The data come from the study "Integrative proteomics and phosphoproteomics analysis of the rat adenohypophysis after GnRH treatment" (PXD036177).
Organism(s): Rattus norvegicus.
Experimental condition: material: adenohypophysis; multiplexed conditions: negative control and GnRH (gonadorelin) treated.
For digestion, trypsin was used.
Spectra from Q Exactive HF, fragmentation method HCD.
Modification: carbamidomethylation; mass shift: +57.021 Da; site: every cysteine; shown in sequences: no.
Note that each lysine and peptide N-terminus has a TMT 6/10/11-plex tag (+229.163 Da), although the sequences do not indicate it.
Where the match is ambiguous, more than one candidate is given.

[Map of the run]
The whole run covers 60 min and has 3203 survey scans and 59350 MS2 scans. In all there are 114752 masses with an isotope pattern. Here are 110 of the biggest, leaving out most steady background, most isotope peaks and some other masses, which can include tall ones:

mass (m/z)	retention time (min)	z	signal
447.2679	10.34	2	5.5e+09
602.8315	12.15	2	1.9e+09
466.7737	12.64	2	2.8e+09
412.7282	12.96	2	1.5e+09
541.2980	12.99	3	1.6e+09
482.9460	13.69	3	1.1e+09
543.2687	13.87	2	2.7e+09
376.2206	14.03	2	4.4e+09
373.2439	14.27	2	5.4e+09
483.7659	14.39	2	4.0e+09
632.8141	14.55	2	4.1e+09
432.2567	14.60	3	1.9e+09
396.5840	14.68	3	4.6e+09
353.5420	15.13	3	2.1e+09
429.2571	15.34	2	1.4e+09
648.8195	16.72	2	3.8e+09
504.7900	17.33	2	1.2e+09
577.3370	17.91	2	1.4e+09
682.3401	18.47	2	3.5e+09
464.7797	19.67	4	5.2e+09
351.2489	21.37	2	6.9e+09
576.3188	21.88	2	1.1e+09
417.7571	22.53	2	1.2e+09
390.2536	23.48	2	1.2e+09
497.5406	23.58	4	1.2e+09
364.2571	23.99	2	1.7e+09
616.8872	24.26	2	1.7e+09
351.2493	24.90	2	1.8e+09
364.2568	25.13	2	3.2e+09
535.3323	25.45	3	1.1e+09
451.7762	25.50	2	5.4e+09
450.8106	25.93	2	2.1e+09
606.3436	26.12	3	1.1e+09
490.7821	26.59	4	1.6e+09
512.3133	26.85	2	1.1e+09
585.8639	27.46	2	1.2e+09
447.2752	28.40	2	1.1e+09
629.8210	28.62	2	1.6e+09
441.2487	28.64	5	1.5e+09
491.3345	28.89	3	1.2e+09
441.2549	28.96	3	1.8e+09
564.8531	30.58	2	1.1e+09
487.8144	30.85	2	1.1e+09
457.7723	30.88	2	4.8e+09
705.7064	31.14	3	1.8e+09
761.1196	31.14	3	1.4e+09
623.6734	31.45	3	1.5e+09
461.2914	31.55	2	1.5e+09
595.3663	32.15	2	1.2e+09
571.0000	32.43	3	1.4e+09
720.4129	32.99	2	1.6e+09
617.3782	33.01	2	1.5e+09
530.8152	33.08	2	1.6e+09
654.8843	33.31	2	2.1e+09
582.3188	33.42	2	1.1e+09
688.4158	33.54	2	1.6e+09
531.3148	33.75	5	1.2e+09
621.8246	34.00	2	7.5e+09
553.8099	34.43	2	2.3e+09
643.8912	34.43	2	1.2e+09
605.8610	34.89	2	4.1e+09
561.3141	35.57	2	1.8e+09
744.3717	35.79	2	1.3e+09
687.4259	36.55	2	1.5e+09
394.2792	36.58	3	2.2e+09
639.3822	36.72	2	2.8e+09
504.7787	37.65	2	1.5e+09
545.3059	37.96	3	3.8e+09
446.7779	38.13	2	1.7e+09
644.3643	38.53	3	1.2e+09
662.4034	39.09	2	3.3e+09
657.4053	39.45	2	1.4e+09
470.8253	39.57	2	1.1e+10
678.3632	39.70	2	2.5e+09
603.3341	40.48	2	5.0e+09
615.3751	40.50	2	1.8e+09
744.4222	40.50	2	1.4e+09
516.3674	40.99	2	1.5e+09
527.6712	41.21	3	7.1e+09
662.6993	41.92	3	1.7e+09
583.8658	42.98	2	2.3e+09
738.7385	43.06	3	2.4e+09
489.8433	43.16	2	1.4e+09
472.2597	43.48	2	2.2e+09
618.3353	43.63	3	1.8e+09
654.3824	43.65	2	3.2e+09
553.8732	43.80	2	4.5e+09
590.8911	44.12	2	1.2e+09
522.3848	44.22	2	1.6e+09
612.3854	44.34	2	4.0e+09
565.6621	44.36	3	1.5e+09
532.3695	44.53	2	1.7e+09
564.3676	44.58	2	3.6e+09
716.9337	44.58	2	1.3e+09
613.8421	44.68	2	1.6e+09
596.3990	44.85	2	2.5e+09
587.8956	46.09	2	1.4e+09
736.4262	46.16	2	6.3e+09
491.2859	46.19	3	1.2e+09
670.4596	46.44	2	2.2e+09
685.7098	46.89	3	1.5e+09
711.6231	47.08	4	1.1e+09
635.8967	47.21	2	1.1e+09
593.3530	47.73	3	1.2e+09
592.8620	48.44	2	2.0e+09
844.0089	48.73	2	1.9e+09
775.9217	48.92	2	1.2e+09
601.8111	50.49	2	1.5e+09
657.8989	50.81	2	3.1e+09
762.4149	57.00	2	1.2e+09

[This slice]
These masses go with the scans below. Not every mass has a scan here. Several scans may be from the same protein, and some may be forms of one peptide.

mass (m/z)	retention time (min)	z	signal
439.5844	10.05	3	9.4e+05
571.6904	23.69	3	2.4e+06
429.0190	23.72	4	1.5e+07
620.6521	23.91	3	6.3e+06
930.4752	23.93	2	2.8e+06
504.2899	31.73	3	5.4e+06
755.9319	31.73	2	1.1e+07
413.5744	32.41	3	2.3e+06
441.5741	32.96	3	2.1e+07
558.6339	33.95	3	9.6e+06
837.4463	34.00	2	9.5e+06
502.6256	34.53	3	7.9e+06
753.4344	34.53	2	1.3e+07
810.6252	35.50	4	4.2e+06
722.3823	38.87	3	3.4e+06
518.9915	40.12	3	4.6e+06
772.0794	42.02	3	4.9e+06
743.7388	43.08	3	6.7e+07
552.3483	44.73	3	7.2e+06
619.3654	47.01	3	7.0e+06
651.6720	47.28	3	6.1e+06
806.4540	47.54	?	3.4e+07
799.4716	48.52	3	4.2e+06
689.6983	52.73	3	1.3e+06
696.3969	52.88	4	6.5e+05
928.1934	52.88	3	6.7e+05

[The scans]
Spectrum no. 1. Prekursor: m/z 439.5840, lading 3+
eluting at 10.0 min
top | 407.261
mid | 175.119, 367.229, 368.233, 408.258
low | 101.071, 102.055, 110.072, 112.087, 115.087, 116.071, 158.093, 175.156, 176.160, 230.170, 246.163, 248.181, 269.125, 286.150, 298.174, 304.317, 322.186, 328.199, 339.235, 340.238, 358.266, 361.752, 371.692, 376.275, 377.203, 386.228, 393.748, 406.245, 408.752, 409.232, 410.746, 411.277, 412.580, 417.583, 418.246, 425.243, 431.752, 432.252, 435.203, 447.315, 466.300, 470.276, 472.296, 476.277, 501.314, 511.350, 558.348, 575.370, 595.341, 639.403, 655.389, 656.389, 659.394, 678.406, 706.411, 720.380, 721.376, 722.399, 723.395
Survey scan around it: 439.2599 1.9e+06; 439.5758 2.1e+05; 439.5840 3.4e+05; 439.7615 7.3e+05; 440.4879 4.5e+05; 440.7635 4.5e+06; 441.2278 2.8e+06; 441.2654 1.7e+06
Sequence: HVEM[Oxidation]QAK [99%]
Peak annotations:
Q immonium 101.071
E immonium 102.055
H immonium 110.072
intact tag 230.170
b3²⁺ 298.174
a1 339.235
y1-H2O 358.266
b1 367.229
b4²⁺ 371.692
y1 376.275
y2 447.315
b2 466.300
y3-NH3 558.348
y3 575.370
b3 595.341
y4 722.399

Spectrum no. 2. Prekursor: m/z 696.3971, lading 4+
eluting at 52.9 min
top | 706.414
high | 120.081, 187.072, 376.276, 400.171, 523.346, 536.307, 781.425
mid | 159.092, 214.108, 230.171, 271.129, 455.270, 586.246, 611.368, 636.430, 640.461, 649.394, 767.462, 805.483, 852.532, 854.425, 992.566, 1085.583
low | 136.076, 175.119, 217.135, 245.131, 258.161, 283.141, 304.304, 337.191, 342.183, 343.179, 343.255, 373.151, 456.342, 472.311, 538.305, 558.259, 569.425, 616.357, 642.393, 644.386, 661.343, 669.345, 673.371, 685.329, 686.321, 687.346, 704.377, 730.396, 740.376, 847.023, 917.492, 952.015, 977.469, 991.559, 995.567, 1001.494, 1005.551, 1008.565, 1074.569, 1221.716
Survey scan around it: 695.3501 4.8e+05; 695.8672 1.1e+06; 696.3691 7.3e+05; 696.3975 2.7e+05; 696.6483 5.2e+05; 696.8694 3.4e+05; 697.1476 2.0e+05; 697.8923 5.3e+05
Sequence: DASLGGCSLNKPPFLMLFK [99%]
Peak annotations:
F immonium 120.081
intact tag 230.171
int PPF 342.183
y1 376.276
int PPFL 455.270
y2 523.346
y8²⁺ 611.368
b4 616.357
y3 636.430
b5 673.371
b6 730.396
y4 767.462
b11²⁺ 781.425
y10²⁺ 847.023
b14²⁺ 952.015
b8 977.469
b15²⁺ 1008.565
y8 1221.716

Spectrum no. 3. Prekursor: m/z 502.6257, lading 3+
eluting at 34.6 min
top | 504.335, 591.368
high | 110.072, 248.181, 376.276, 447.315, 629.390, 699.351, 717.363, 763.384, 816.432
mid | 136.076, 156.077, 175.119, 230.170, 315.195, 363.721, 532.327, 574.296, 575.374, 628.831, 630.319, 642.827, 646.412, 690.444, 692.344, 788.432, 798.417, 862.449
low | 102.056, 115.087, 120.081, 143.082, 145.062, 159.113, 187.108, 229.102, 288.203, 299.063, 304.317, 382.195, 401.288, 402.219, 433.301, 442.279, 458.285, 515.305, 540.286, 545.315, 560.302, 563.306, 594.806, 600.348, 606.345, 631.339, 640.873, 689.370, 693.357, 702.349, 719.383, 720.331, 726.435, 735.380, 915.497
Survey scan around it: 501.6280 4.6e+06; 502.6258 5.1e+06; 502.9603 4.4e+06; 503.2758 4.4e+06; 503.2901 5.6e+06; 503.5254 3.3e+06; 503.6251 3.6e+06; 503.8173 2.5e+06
Sequence: GDIDSVVSGAK [99%]
Peak annotations:
int SG 145.062
int SV-CO 159.113
int SV 187.108
intact tag 230.170
y1 376.276
b2 402.219
y2 447.315
y3 504.335
b3 515.305
y4 591.368
a5 689.370
b5-H2O 699.351
b5 717.363
a6 788.432
b6-H2O 798.417
b6 816.432
b7 915.497
Likely also present: GFEEAVAAGAK, charge 3, m/z 503.29; its peaks: b3 563.306, y4 575.374, y5 646.412, b4 692.344, b5 763.384, b6 862.449

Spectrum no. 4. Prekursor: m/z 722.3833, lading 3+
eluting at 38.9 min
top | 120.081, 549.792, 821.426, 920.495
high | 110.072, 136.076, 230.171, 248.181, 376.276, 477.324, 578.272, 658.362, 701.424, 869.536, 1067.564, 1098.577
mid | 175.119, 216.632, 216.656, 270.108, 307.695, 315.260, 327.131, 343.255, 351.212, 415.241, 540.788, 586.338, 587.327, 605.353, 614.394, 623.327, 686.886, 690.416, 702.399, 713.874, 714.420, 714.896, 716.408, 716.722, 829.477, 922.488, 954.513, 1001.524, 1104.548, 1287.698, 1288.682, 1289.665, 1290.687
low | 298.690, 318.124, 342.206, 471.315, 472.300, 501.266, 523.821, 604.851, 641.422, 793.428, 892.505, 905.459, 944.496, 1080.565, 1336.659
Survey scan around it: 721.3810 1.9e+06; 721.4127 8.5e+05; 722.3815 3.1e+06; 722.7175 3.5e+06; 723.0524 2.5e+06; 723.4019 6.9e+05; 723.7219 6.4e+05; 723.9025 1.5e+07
Sequence: LEDAYVFPGDGASHTK [99%]
Peak annotations:
H immonium 110.072
F immonium 120.081
Y immonium 136.076
intact tag 230.171
int PGD 270.108
y3-H2O²⁺ 298.690
y3²⁺ 307.695
a1 315.260
int PGDG 327.131
y4-H2O²⁺ 342.206
b1 343.255
y4²⁺ 351.212
y1 376.276
y6²⁺ 415.241
b2 472.300
y2 477.324
y8²⁺ 501.266
y9-H2O²⁺ 540.788
y9²⁺ 549.792
b3 587.327
y10²⁺ 623.327
b4 658.362
a5 793.428
b5 821.426
y6 829.477
a6 892.505
b6 920.495
y7 944.496
y8 1001.524
b7 1067.564
y9-H2O 1080.565
y9 1098.577
b10 1336.659

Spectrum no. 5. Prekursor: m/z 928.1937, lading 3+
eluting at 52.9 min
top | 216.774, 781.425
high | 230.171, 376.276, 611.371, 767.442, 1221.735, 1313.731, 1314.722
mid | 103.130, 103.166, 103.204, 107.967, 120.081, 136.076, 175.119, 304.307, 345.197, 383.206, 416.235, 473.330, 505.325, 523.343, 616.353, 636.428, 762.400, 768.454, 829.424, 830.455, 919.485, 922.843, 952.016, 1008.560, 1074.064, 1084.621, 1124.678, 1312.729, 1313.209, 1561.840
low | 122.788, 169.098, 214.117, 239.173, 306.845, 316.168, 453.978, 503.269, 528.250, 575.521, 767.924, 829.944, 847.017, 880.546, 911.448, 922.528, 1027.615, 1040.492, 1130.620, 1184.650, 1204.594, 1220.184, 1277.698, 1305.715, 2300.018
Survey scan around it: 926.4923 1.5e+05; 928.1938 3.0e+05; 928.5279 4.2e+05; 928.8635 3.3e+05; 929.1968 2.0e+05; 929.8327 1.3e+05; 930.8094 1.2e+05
Same neutral mass as scan 2, in a different charge state and at about the same time. Shared peaks include scan 2's b14²⁺, b15²⁺, y1, y2, y3, y8, y8²⁺ and y10²⁺.
Sequence: DASLGGCSLNKPPFLMLFK [99%]
Peak annotations:
F immonium 120.081
intact tag 230.171
b1 345.197
y1 376.276
b2 416.235
b3 503.269
y2 523.343
y8²⁺ 611.371
b4 616.353
y3 636.428
b11²⁺ 781.425
b12²⁺ 829.944
y10²⁺ 847.017
y5 880.546
parent-NH3³⁺ 922.528
b14²⁺ 952.016
b15²⁺ 1008.560
y6 1027.615
b16²⁺ 1074.064
y7 1124.678
b17²⁺ 1130.620
b10 1204.594
y8 1221.735
b11 1561.840

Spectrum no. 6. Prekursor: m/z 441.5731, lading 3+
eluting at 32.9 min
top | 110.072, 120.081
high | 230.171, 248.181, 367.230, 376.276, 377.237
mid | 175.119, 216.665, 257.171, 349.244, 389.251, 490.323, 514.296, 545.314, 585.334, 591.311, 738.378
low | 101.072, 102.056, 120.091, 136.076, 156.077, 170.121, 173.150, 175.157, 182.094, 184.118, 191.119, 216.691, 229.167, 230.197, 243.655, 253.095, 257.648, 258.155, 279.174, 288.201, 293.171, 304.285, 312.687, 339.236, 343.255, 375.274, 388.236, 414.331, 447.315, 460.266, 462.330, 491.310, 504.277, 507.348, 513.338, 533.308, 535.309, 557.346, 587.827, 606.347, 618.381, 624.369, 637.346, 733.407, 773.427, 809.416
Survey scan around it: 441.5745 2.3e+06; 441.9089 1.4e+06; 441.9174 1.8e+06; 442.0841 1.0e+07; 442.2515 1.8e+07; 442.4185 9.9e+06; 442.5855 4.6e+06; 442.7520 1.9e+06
Sequence: HFAFSDTLR [99%]
Peak annotations:
H immonium 110.072
F immonium 120.081
y1 175.119
b1²⁺ 184.118
intact tag 230.171
y2 288.201
b3²⁺ 293.171
a1 339.236
b1 367.230
y3 389.251
y4 504.277
b2 514.296
b3 585.334
y5 591.311
y6 738.378
y7 809.416

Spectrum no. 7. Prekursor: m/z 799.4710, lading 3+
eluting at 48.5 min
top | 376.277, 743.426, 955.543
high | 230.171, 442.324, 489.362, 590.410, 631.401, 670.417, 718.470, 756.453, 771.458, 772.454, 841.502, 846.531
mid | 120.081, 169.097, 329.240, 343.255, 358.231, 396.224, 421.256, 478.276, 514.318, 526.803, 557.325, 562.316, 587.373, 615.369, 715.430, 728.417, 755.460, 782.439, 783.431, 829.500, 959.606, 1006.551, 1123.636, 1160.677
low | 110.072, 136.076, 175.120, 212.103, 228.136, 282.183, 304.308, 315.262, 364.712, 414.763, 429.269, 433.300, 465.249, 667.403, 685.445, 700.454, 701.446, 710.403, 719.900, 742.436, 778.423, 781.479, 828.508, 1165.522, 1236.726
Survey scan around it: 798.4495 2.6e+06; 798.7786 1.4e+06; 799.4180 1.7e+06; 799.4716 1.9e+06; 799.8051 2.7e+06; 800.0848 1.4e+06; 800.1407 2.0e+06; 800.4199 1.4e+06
Sequence: LQQEINPALNSLQQTLK [99%]
Peak annotations:
intact tag 230.171
int PAL 282.183
a1 315.262
b1 343.255
y1 376.277
int INPA 396.224
y5-H2O²⁺ 414.763
y2 489.362
y3 590.410
y4-H2O 700.454
y4-NH3 701.446
b4-H2O 710.403
y4 718.470
b4 728.417
y5-H2O 828.508
y5-NH3 829.500
b5 841.502
y5 846.531
b6 955.543
y6 959.606
b8 1123.636
y8 1160.677
b9 1236.726

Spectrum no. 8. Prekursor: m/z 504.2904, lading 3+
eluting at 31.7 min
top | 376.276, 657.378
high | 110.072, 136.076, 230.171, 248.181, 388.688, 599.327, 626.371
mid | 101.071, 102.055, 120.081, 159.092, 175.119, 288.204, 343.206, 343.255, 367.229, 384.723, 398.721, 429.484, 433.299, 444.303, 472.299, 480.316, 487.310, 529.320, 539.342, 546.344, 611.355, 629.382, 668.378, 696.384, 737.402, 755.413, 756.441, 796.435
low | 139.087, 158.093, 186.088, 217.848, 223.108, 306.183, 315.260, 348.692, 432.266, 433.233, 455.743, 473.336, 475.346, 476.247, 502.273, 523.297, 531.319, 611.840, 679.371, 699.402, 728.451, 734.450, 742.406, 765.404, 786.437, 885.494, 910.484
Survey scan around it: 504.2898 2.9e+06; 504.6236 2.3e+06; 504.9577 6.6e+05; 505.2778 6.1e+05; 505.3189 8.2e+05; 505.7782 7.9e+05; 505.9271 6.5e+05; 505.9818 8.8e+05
Sequence: LEGQVESYK [99%]
Peak annotations:
Q immonium 101.071
E immonium 102.055
Y immonium 136.076
intact tag 230.171
a1 315.260
b1 343.255
y1 376.276
a2 444.303
b2 472.299
b3 529.320
y2 539.342
y3 626.371
a4 629.382
b4 657.378
a5 728.451
y4-H2O 737.402
y4 755.413
b5 756.441
b6 885.494

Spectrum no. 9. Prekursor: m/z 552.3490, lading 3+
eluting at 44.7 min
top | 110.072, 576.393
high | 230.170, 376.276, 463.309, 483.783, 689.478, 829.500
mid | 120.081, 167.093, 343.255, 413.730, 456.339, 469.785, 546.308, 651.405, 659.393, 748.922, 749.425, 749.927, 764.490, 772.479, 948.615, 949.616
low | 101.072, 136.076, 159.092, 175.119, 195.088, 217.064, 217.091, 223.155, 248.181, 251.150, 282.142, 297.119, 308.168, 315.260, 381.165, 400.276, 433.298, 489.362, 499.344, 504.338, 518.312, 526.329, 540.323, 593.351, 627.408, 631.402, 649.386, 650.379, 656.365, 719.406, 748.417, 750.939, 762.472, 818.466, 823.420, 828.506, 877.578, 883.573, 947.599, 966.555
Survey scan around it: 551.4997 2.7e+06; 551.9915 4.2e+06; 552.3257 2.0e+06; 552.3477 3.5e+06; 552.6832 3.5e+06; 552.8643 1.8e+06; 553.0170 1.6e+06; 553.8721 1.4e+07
Sequence: TNTLLGHLISK [99%]
Peak annotations:
H immonium 110.072
int GH-CO 167.093
int GH 195.088
y2-H2O²⁺ 223.155
intact tag 230.170
int HL 251.150
y1 376.276
y2 463.309
b7²⁺ 483.783
a3 518.312
b8²⁺ 540.323
b3 546.308
y3 576.393
a4 631.402
b4 659.393
y4 689.478
b5 772.479
b6 829.500
b7 966.555

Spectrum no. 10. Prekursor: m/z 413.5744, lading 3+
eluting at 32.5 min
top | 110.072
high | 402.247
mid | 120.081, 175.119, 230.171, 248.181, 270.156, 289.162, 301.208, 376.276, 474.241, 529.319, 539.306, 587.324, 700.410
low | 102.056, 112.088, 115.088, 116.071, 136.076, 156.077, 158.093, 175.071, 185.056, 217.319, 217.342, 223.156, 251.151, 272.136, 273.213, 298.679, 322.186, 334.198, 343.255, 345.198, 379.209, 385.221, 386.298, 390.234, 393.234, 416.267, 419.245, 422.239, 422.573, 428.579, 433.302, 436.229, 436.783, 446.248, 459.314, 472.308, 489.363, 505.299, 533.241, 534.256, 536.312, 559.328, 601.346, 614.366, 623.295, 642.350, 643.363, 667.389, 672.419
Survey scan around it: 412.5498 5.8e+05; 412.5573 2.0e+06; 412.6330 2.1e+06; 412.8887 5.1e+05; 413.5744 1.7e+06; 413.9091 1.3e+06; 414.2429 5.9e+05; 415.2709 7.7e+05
Sequence: DELLHLGGR [99%]
Peak annotations:
E immonium 102.056
H immonium 110.072
R-NH3 immonium 112.088
y1-NH3 158.093
y1 175.119
int LH-CO 223.156
intact tag 230.171
int LH 251.151
y5²⁺ 270.156
y3-NH3 272.136
y3 289.162
b1 345.198
y4-NH3 385.221
y4 402.247
a2 446.248
b2 474.241
y5 539.306
a3 559.328
b3 587.324
a4 672.419
b4 700.410

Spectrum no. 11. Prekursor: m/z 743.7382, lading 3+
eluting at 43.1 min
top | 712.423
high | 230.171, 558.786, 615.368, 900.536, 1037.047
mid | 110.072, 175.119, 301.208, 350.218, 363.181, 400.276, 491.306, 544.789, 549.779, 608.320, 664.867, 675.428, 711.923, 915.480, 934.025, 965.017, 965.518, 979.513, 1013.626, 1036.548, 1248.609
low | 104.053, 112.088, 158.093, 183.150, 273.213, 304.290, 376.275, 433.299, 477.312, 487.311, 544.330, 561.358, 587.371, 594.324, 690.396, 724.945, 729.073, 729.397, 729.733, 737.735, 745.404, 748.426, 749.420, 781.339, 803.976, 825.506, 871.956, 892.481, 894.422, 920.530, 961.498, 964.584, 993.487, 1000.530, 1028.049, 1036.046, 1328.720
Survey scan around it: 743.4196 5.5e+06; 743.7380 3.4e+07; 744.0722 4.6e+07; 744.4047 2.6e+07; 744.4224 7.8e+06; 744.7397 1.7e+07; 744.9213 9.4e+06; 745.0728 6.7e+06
Sequence: AVSGAPLRPGTVLGTMEMGR [99%]
Peak annotations:
M immonium 104.053
R-NH3 immonium 112.088
y1-NH3 158.093
y1 175.119
intact tag 230.171
a1 273.213
b1 301.208
y3 363.181
b2 400.276
b3 487.311
b8²⁺ 491.306
b4 544.330
a5 587.371
b5 615.368
b6 712.423
b13²⁺ 724.945
parent-H2O³⁺ 737.735
y7 781.339
b15²⁺ 803.976
b7 825.506
y17²⁺ 871.956
y8 894.422
y18²⁺ 915.480
b17²⁺ 934.025
b8-NH3 964.584
y19²⁺ 965.017
y19²⁺+i 965.518
y9 993.487
b19²⁺ 1028.049
y12 1248.609
Likely also present: GSIFNSGSHVLPLEQGK, charge 3, m/z 743.42; its peaks: y1 376.275, y2 433.299, y3 561.358, y4 690.396, b5 748.426, y6 900.536, b8 979.513, y7 1013.626, b11 1328.720

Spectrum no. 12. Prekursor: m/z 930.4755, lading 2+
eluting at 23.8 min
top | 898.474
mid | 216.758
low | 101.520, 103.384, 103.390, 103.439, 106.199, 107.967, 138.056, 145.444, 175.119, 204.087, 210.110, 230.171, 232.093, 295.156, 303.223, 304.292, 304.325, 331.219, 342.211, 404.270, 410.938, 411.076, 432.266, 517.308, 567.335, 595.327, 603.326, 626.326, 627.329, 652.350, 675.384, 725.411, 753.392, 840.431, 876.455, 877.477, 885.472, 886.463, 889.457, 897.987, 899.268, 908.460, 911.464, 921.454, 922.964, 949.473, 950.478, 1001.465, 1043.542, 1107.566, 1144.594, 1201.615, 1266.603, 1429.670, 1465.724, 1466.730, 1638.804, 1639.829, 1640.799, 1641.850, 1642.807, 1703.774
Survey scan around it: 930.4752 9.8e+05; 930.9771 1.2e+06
Sequence: TTYGTSAPSM[Oxidation]TSAALR [99%]
Peak annotations:
y1 175.119
intact tag 230.171
a1 303.223
b1 331.219
y3-NH3 342.211
a2 404.270
b2 432.266
y5 517.308
a3 567.335
b3 595.327
b4 652.350
b5 753.392
b6 840.431
y9-CH4SO 885.472
parent-CH4SO²⁺ 898.474
b7 911.464
parent-H2O²⁺ 921.454
y9 949.473
y9+i 950.478
y11-CH4SO 1043.542
y12-CH4SO 1144.594
y13-CH4SO 1201.615
y15-CH4SO 1465.724
y15-CH4SO+i 1466.730

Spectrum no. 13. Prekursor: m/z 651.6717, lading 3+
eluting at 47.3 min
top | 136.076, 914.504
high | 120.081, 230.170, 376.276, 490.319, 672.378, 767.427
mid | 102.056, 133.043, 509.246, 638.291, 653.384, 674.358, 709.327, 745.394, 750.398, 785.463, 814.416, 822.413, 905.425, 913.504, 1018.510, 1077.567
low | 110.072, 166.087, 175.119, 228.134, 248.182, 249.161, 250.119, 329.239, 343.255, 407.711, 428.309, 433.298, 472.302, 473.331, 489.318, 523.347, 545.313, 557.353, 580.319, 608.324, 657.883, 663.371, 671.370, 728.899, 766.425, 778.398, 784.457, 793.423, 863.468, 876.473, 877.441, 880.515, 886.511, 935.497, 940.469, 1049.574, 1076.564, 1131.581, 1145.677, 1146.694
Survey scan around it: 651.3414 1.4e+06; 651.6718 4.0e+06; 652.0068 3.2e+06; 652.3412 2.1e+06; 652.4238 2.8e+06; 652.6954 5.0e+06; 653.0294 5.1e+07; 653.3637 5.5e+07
Sequence: TVDEACLLLAEYNGR [99%]
Peak annotations:
E immonium 102.056
C(cam) immonium 133.043
Y immonium 136.076
y1 175.119
intact tag 230.170
y4 509.246
b3 545.313
y5 638.291
b4 674.358
y6 709.327
b5 745.394
y7 822.413
b6 905.425
y8 935.497
b7 1018.510

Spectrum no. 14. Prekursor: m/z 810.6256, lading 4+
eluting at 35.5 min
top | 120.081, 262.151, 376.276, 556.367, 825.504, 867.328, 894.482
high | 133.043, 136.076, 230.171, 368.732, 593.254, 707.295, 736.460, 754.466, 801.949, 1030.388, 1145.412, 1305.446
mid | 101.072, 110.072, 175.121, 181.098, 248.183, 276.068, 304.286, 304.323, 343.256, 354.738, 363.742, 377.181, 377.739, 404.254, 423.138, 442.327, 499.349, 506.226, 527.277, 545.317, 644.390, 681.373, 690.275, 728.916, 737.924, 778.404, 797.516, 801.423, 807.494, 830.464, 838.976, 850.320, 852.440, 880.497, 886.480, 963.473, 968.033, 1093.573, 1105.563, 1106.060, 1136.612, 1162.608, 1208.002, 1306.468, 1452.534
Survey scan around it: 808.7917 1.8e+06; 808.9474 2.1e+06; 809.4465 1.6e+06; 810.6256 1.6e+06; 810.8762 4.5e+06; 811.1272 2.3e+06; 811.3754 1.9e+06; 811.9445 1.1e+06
Sequence: LVGGPTAPGSGHTIQGQFCDYCNSEDSR [99%]
Peak annotations:
Q immonium 101.072
H immonium 110.072
F immonium 120.081
C(cam) immonium 133.043
Y immonium 136.076
y1 175.121
intact tag 230.171
y2 262.151
int CD 276.068
b1 343.256
y3 377.181
int FCD 423.138
b2 442.327
b3 499.349
y4 506.226
b4 556.367
y5 593.254
b13²⁺ 681.373
y6-NH3 690.275
y6 707.295
b14-H2O²⁺ 728.916
b6-H2O 736.460
b14²⁺ 737.924
b6 754.466
a7 797.516
b15²⁺ 801.949
b7-H2O 807.494
b7 825.504
b16²⁺ 830.464
y7 867.328
b17²⁺ 894.482
b18²⁺ 968.033
y8 1030.388
b20²⁺ 1105.563
b20²⁺+i 1106.060
y9 1145.412
y21²⁺ 1208.002
y10 1305.446
y11 1452.534

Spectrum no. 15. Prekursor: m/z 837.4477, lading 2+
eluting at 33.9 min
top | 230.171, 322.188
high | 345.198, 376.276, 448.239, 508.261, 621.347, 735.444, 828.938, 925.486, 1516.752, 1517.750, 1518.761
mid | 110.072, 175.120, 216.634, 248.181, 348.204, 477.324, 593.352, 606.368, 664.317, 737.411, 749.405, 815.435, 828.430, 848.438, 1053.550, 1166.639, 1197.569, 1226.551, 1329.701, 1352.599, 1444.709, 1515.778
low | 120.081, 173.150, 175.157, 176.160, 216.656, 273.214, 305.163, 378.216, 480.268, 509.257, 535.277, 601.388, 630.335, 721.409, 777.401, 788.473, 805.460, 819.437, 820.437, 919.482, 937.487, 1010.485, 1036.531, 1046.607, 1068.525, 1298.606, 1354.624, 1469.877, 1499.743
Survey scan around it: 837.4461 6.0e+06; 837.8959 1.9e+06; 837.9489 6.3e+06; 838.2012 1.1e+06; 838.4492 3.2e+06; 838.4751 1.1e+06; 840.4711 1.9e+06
Sequence: DYIQSTMETK [99%]
Peak annotations:
intact tag 230.171
b1 345.198
y1 376.276
y2 477.324
a2 480.268
b2 508.261
a3 593.352
y3 606.368
b3 621.347
a4 721.409
y4 737.411
b4 749.405
parent-NH3²⁺ 828.938
b6-H2O 919.482
y6 925.486
b6 937.487
y7-NH3 1036.531
y7 1053.550
b7 1068.525
y8 1166.639
b8 1197.569
b9 1298.606
y9 1329.701

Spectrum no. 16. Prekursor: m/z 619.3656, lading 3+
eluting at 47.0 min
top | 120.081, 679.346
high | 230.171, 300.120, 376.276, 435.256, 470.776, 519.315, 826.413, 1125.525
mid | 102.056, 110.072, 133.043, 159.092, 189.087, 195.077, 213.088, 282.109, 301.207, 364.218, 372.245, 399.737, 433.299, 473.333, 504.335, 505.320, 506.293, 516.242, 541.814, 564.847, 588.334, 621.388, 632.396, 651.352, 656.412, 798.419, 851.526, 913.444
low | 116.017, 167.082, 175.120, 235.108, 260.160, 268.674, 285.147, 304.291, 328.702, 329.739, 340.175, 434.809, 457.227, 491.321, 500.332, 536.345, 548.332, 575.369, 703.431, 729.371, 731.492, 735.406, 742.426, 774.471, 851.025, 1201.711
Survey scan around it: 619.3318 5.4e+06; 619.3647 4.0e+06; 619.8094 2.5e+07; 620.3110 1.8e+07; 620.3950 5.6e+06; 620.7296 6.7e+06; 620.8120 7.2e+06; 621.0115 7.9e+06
Sequence: AAAAAAAAAAAAAAGAAGK [90%]
Peak annotations:
intact tag 230.171
b1 301.207
b2 372.245
y1 376.276
y2 433.299
y3 504.335
y4 575.369
y5 632.396
y6 703.431
y7 774.471

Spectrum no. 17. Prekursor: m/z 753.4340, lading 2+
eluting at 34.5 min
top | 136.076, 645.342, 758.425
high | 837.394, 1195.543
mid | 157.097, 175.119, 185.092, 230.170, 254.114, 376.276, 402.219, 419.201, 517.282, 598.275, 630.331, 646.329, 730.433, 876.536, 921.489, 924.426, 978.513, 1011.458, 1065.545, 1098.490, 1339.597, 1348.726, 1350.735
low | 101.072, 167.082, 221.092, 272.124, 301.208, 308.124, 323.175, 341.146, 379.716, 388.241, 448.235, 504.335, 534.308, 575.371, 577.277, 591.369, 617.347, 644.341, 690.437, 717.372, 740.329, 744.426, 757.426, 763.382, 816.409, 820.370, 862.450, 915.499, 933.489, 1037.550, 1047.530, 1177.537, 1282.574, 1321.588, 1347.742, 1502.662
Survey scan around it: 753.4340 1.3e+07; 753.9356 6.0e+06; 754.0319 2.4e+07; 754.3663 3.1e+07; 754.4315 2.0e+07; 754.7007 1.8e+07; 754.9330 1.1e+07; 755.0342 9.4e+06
The same neutral mass as scan 3, at another charge and at about the same time. The peaks in common include scan 3's b2, b7, y1, y3 and y4.
Sequence: GDIDSVVSGAK [90%]
Peak annotations:
intact tag 230.170
y1 376.276
b2 402.219
y3 504.335
y4 591.369
b4 630.331
y5 690.437
parent-H2O²⁺ 744.426
y7 876.536
b7 915.499
Likely also present: ASEQIYGSPSSSPYECLR, charge 3, m/z 754.03; its peaks: y1 175.119, b2 388.241, y3 448.235, b3 517.282, y4 577.277, b4 645.342, b5 758.425, y6 837.394, b6 921.489, y7 924.426, b7 978.513, y8 1011.458, b8 1065.545, y9 1098.490, y10 1195.543, y11 1282.574, y12 1339.597, y13 1502.662

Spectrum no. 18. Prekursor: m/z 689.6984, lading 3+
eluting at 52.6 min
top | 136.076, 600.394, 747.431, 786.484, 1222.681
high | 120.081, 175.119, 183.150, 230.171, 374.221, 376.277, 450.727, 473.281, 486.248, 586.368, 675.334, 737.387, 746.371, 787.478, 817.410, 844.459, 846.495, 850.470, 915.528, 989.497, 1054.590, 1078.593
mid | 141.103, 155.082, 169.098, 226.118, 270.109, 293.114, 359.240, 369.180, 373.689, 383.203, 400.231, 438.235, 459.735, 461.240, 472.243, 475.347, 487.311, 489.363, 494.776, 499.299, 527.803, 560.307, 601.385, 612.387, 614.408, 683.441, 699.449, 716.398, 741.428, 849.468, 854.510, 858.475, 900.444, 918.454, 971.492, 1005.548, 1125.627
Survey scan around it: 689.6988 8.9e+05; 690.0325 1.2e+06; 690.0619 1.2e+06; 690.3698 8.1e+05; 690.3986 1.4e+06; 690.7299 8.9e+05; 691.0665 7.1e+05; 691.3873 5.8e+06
Sequence: CAVDAATAYESILNAIR [99%]
Peak annotations:
Y immonium 136.076
y1 175.119
intact tag 230.171
y3 359.240
b2 461.240
y4 473.281
b3 560.307
y5 586.368
b4 675.334
y6 699.449
b5 746.371
y7 786.484
b6 817.410
b7-H2O 900.444
y8 915.528
b7 918.454
b8-H2O 971.492
b8 989.497
y9 1078.593
Likely also present: LSGIM[Oxidation]VPAPIQDLEALR, charge 3, m/z 690.06; its peaks: b3 487.311, b4 600.394, y6 716.398, b5 747.431, y7 844.459, b6 846.495, y9 1054.590, y10 1125.627, y11 1222.681

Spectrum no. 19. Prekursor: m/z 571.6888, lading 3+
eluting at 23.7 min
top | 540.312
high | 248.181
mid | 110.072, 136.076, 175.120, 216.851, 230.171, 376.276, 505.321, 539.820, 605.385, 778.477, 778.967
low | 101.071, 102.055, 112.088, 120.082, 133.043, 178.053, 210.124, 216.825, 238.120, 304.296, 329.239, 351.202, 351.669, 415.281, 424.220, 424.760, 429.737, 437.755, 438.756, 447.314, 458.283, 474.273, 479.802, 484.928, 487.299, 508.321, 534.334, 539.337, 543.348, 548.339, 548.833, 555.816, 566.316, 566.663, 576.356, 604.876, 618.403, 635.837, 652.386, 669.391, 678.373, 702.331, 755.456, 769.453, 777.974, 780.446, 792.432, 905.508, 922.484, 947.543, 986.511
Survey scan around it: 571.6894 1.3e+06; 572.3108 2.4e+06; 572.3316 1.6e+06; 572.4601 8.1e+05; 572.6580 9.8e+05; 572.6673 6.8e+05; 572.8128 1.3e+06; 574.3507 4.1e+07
Sequence: KLEEHLEK [99%]
Peak annotations:
E immonium 102.055
H immonium 110.072
intact tag 230.171
y1 376.276
b3²⁺ 415.281
b4²⁺ 479.802
y2-H2O 487.299
y2 505.321
b5-NH3²⁺ 539.820
b5²⁺ 548.339
b6²⁺ 604.876
y3 618.403
b7²⁺ 669.391
y4 755.456

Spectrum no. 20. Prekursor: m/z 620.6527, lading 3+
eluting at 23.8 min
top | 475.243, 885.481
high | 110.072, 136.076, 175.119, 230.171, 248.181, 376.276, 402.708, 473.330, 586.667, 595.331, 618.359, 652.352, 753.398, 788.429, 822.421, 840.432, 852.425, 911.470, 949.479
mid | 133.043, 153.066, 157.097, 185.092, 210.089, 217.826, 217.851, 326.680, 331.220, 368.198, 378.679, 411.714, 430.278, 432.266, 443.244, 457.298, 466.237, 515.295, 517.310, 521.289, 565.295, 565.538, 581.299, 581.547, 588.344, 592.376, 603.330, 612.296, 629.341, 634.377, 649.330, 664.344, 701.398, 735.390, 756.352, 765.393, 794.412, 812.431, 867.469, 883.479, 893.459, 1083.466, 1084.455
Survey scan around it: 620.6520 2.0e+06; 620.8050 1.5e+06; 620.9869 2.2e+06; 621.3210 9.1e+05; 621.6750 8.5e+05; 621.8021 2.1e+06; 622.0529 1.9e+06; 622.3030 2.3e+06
The same neutral mass as scan 12, at another charge and at about the same time. Shared peaks include that scan's b3, b4, b5, b6, b7, y1, y5 and y9.
Sequence: TTYGTSAPSM[Oxidation]TSAALR [99%]
Peak annotations:
Y immonium 136.076
int PS-CO 157.097
y1 175.119
int PS 185.092
intact tag 230.171
b1 331.220
y4 430.278
b2 432.266
y9-CH4SO²⁺ 443.244
y9-H2O²⁺ 466.237
y9²⁺ 475.243
y5 517.310
b3 595.331
y6 618.359
b4 652.352
y7-CH4SO 701.398
b5-H2O 735.390
b5 753.398
y7 765.393
y8-CH4SO 788.429
b6-H2O 822.421
b6 840.432
y8 852.425
a7 883.479
y9-CH4SO 885.481
b7-H2O 893.459
b7 911.470
y9 949.479

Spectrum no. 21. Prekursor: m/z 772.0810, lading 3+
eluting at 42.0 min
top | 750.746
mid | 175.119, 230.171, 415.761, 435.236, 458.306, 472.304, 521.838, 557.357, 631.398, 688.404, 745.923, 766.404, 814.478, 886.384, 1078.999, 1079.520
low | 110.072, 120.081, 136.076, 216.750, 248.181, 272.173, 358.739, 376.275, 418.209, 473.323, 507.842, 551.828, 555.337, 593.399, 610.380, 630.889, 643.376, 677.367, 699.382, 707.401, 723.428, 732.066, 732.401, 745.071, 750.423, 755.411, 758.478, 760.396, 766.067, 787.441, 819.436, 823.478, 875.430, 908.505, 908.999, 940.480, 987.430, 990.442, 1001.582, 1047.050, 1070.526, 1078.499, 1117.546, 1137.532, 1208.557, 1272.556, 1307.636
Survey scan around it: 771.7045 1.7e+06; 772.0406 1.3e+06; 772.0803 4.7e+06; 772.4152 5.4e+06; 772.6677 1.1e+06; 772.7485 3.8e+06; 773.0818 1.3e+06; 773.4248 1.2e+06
Sequence: KENIVAFDDM[Oxidation]IEPYR [99%]
Peak annotations:
F immonium 120.081
Y immonium 136.076
y1 175.119
intact tag 230.171
b2²⁺ 358.739
b3²⁺ 415.761
y3-NH3 418.209
y3 435.236
b4²⁺ 472.304
b5²⁺ 521.838
b6²⁺ 557.357
b7²⁺ 630.889
y5 677.367
b8²⁺ 688.404
b9²⁺ 745.923
parent-CH4SO³⁺ 750.746
y6-CH4SO 760.396
parent-NH3³⁺ 766.404
b10²⁺ 819.436
y7-CH4SO 875.430
y10-CH4SO 1208.557
y10 1272.556
y11-CH4SO 1307.636

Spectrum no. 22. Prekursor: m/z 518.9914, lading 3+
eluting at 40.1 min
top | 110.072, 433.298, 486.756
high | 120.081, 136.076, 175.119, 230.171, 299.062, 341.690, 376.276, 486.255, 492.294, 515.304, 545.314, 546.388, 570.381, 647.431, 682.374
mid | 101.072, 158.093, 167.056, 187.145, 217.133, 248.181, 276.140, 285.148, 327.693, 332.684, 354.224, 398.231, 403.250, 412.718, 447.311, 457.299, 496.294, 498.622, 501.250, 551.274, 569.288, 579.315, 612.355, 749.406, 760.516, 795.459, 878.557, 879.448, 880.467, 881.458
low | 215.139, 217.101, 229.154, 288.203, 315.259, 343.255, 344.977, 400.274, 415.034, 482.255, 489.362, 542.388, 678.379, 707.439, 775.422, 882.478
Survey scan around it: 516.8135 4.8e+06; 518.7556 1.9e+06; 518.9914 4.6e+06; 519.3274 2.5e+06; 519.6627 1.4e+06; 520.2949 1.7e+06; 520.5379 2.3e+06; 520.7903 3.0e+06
Sequence: DHSILITIGK [99%]
Peak annotations:
H immonium 110.072
intact tag 230.171
b3-H2O²⁺ 276.140
b3²⁺ 285.148
b4-H2O²⁺ 332.684
b4²⁺ 341.690
y1 376.276
b5²⁺ 398.231
y2 433.298
b2 482.255
b7-H2O²⁺ 496.294
b3-H2O 551.274
b3 569.288
y4 647.431
b4 682.374
y5 760.516
b5 795.459

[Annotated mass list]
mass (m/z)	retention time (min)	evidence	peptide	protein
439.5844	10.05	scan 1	HVEM[Oxidation]QAK	Lama3
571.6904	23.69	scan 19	KLEEHLEK	Hook3
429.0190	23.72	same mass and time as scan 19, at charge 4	KLEEHLEK	Hook3
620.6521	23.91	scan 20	TTYGTSAPSM[Oxidation]TSAALR	Akr7a2
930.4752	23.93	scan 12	TTYGTSAPSM[Oxidation]TSAALR	Akr7a2
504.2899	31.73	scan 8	LEGQVESYK	Hook3
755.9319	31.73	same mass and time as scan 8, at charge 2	LEGQVESYK	Hook3
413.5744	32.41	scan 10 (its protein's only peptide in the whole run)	DELLHLGGR	Skic3 (rests on one peptide)
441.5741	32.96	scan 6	HFAFSDTLR	Lama3
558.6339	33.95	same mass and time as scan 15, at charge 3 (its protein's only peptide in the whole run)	DYIQSTMETK	Tp53rka (rests on one peptide)
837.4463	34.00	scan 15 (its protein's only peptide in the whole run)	DYIQSTMETK	Tp53rka (rests on one peptide)
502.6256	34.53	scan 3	GDIDSVVSGAK	Lama3
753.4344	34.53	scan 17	GDIDSVVSGAK	Lama3
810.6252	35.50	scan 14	LVGGPTAPGSGHTIQGQFCDYCNSEDSR	Lama3
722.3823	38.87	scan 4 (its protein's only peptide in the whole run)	LEDAYVFPGDGASHTK	Polr3h (rests on one peptide)
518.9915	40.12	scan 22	DHSILITIGK	Lama3
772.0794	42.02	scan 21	KENIVAFDDM[Oxidation]IEPYR	Slc12a2
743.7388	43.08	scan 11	AVSGAPLRPGTVLGTMEMGR	Akr7a2
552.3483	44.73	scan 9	TNTLLGHLISK	Lama3
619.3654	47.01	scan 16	AAAAAAAAAAAAAAGAAGK	Slc12a2
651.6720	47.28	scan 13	TVDEACLLLAEYNGR	Rprd1b
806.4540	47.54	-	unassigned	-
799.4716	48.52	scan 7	LQQEINPALNSLQQTLK	Lama3
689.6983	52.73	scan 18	CAVDAATAYESILNAIR	Lama3
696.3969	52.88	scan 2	DASLGGCSLNKPPFLMLFK	Lama3
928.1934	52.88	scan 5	DASLGGCSLNKPPFLMLFK	Lama3

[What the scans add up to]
- Scans 1, 2, 3, 5, 6, 7, 9, 14, 17, 18 and 22: 9 peptides of Laminin subunit alpha 3 (Lama3, A0A1B0GWM3). These scans cover residues 80-107, 238-246, 261-271, 1861-1867, 2170-2186, 2236-2252, 2278-2288, 2678-2687 and 2920-2938 of its 3333 residues.
- Scans 8 and 19: 2 peptides of Protein Hook homolog 3 (Hook3, A0A8I5ZWS4). These scans cover residues 316-324 and 547-554 of its 725 residues.
- Scans 11, 12 and 20: 2 peptides of Aflatoxin B1 aldehyde reductase member 2 (Akr7a2, Q8CG45). These scans cover residues 38-57 and 290-305 of its 367 residues.
- Scans 16 and 21: 2 peptides of Solute carrier family 12 member 2 (Slc12a2, E9PTX9). These scans cover residues 89-107 and 1089-1103 of its 1203 residues.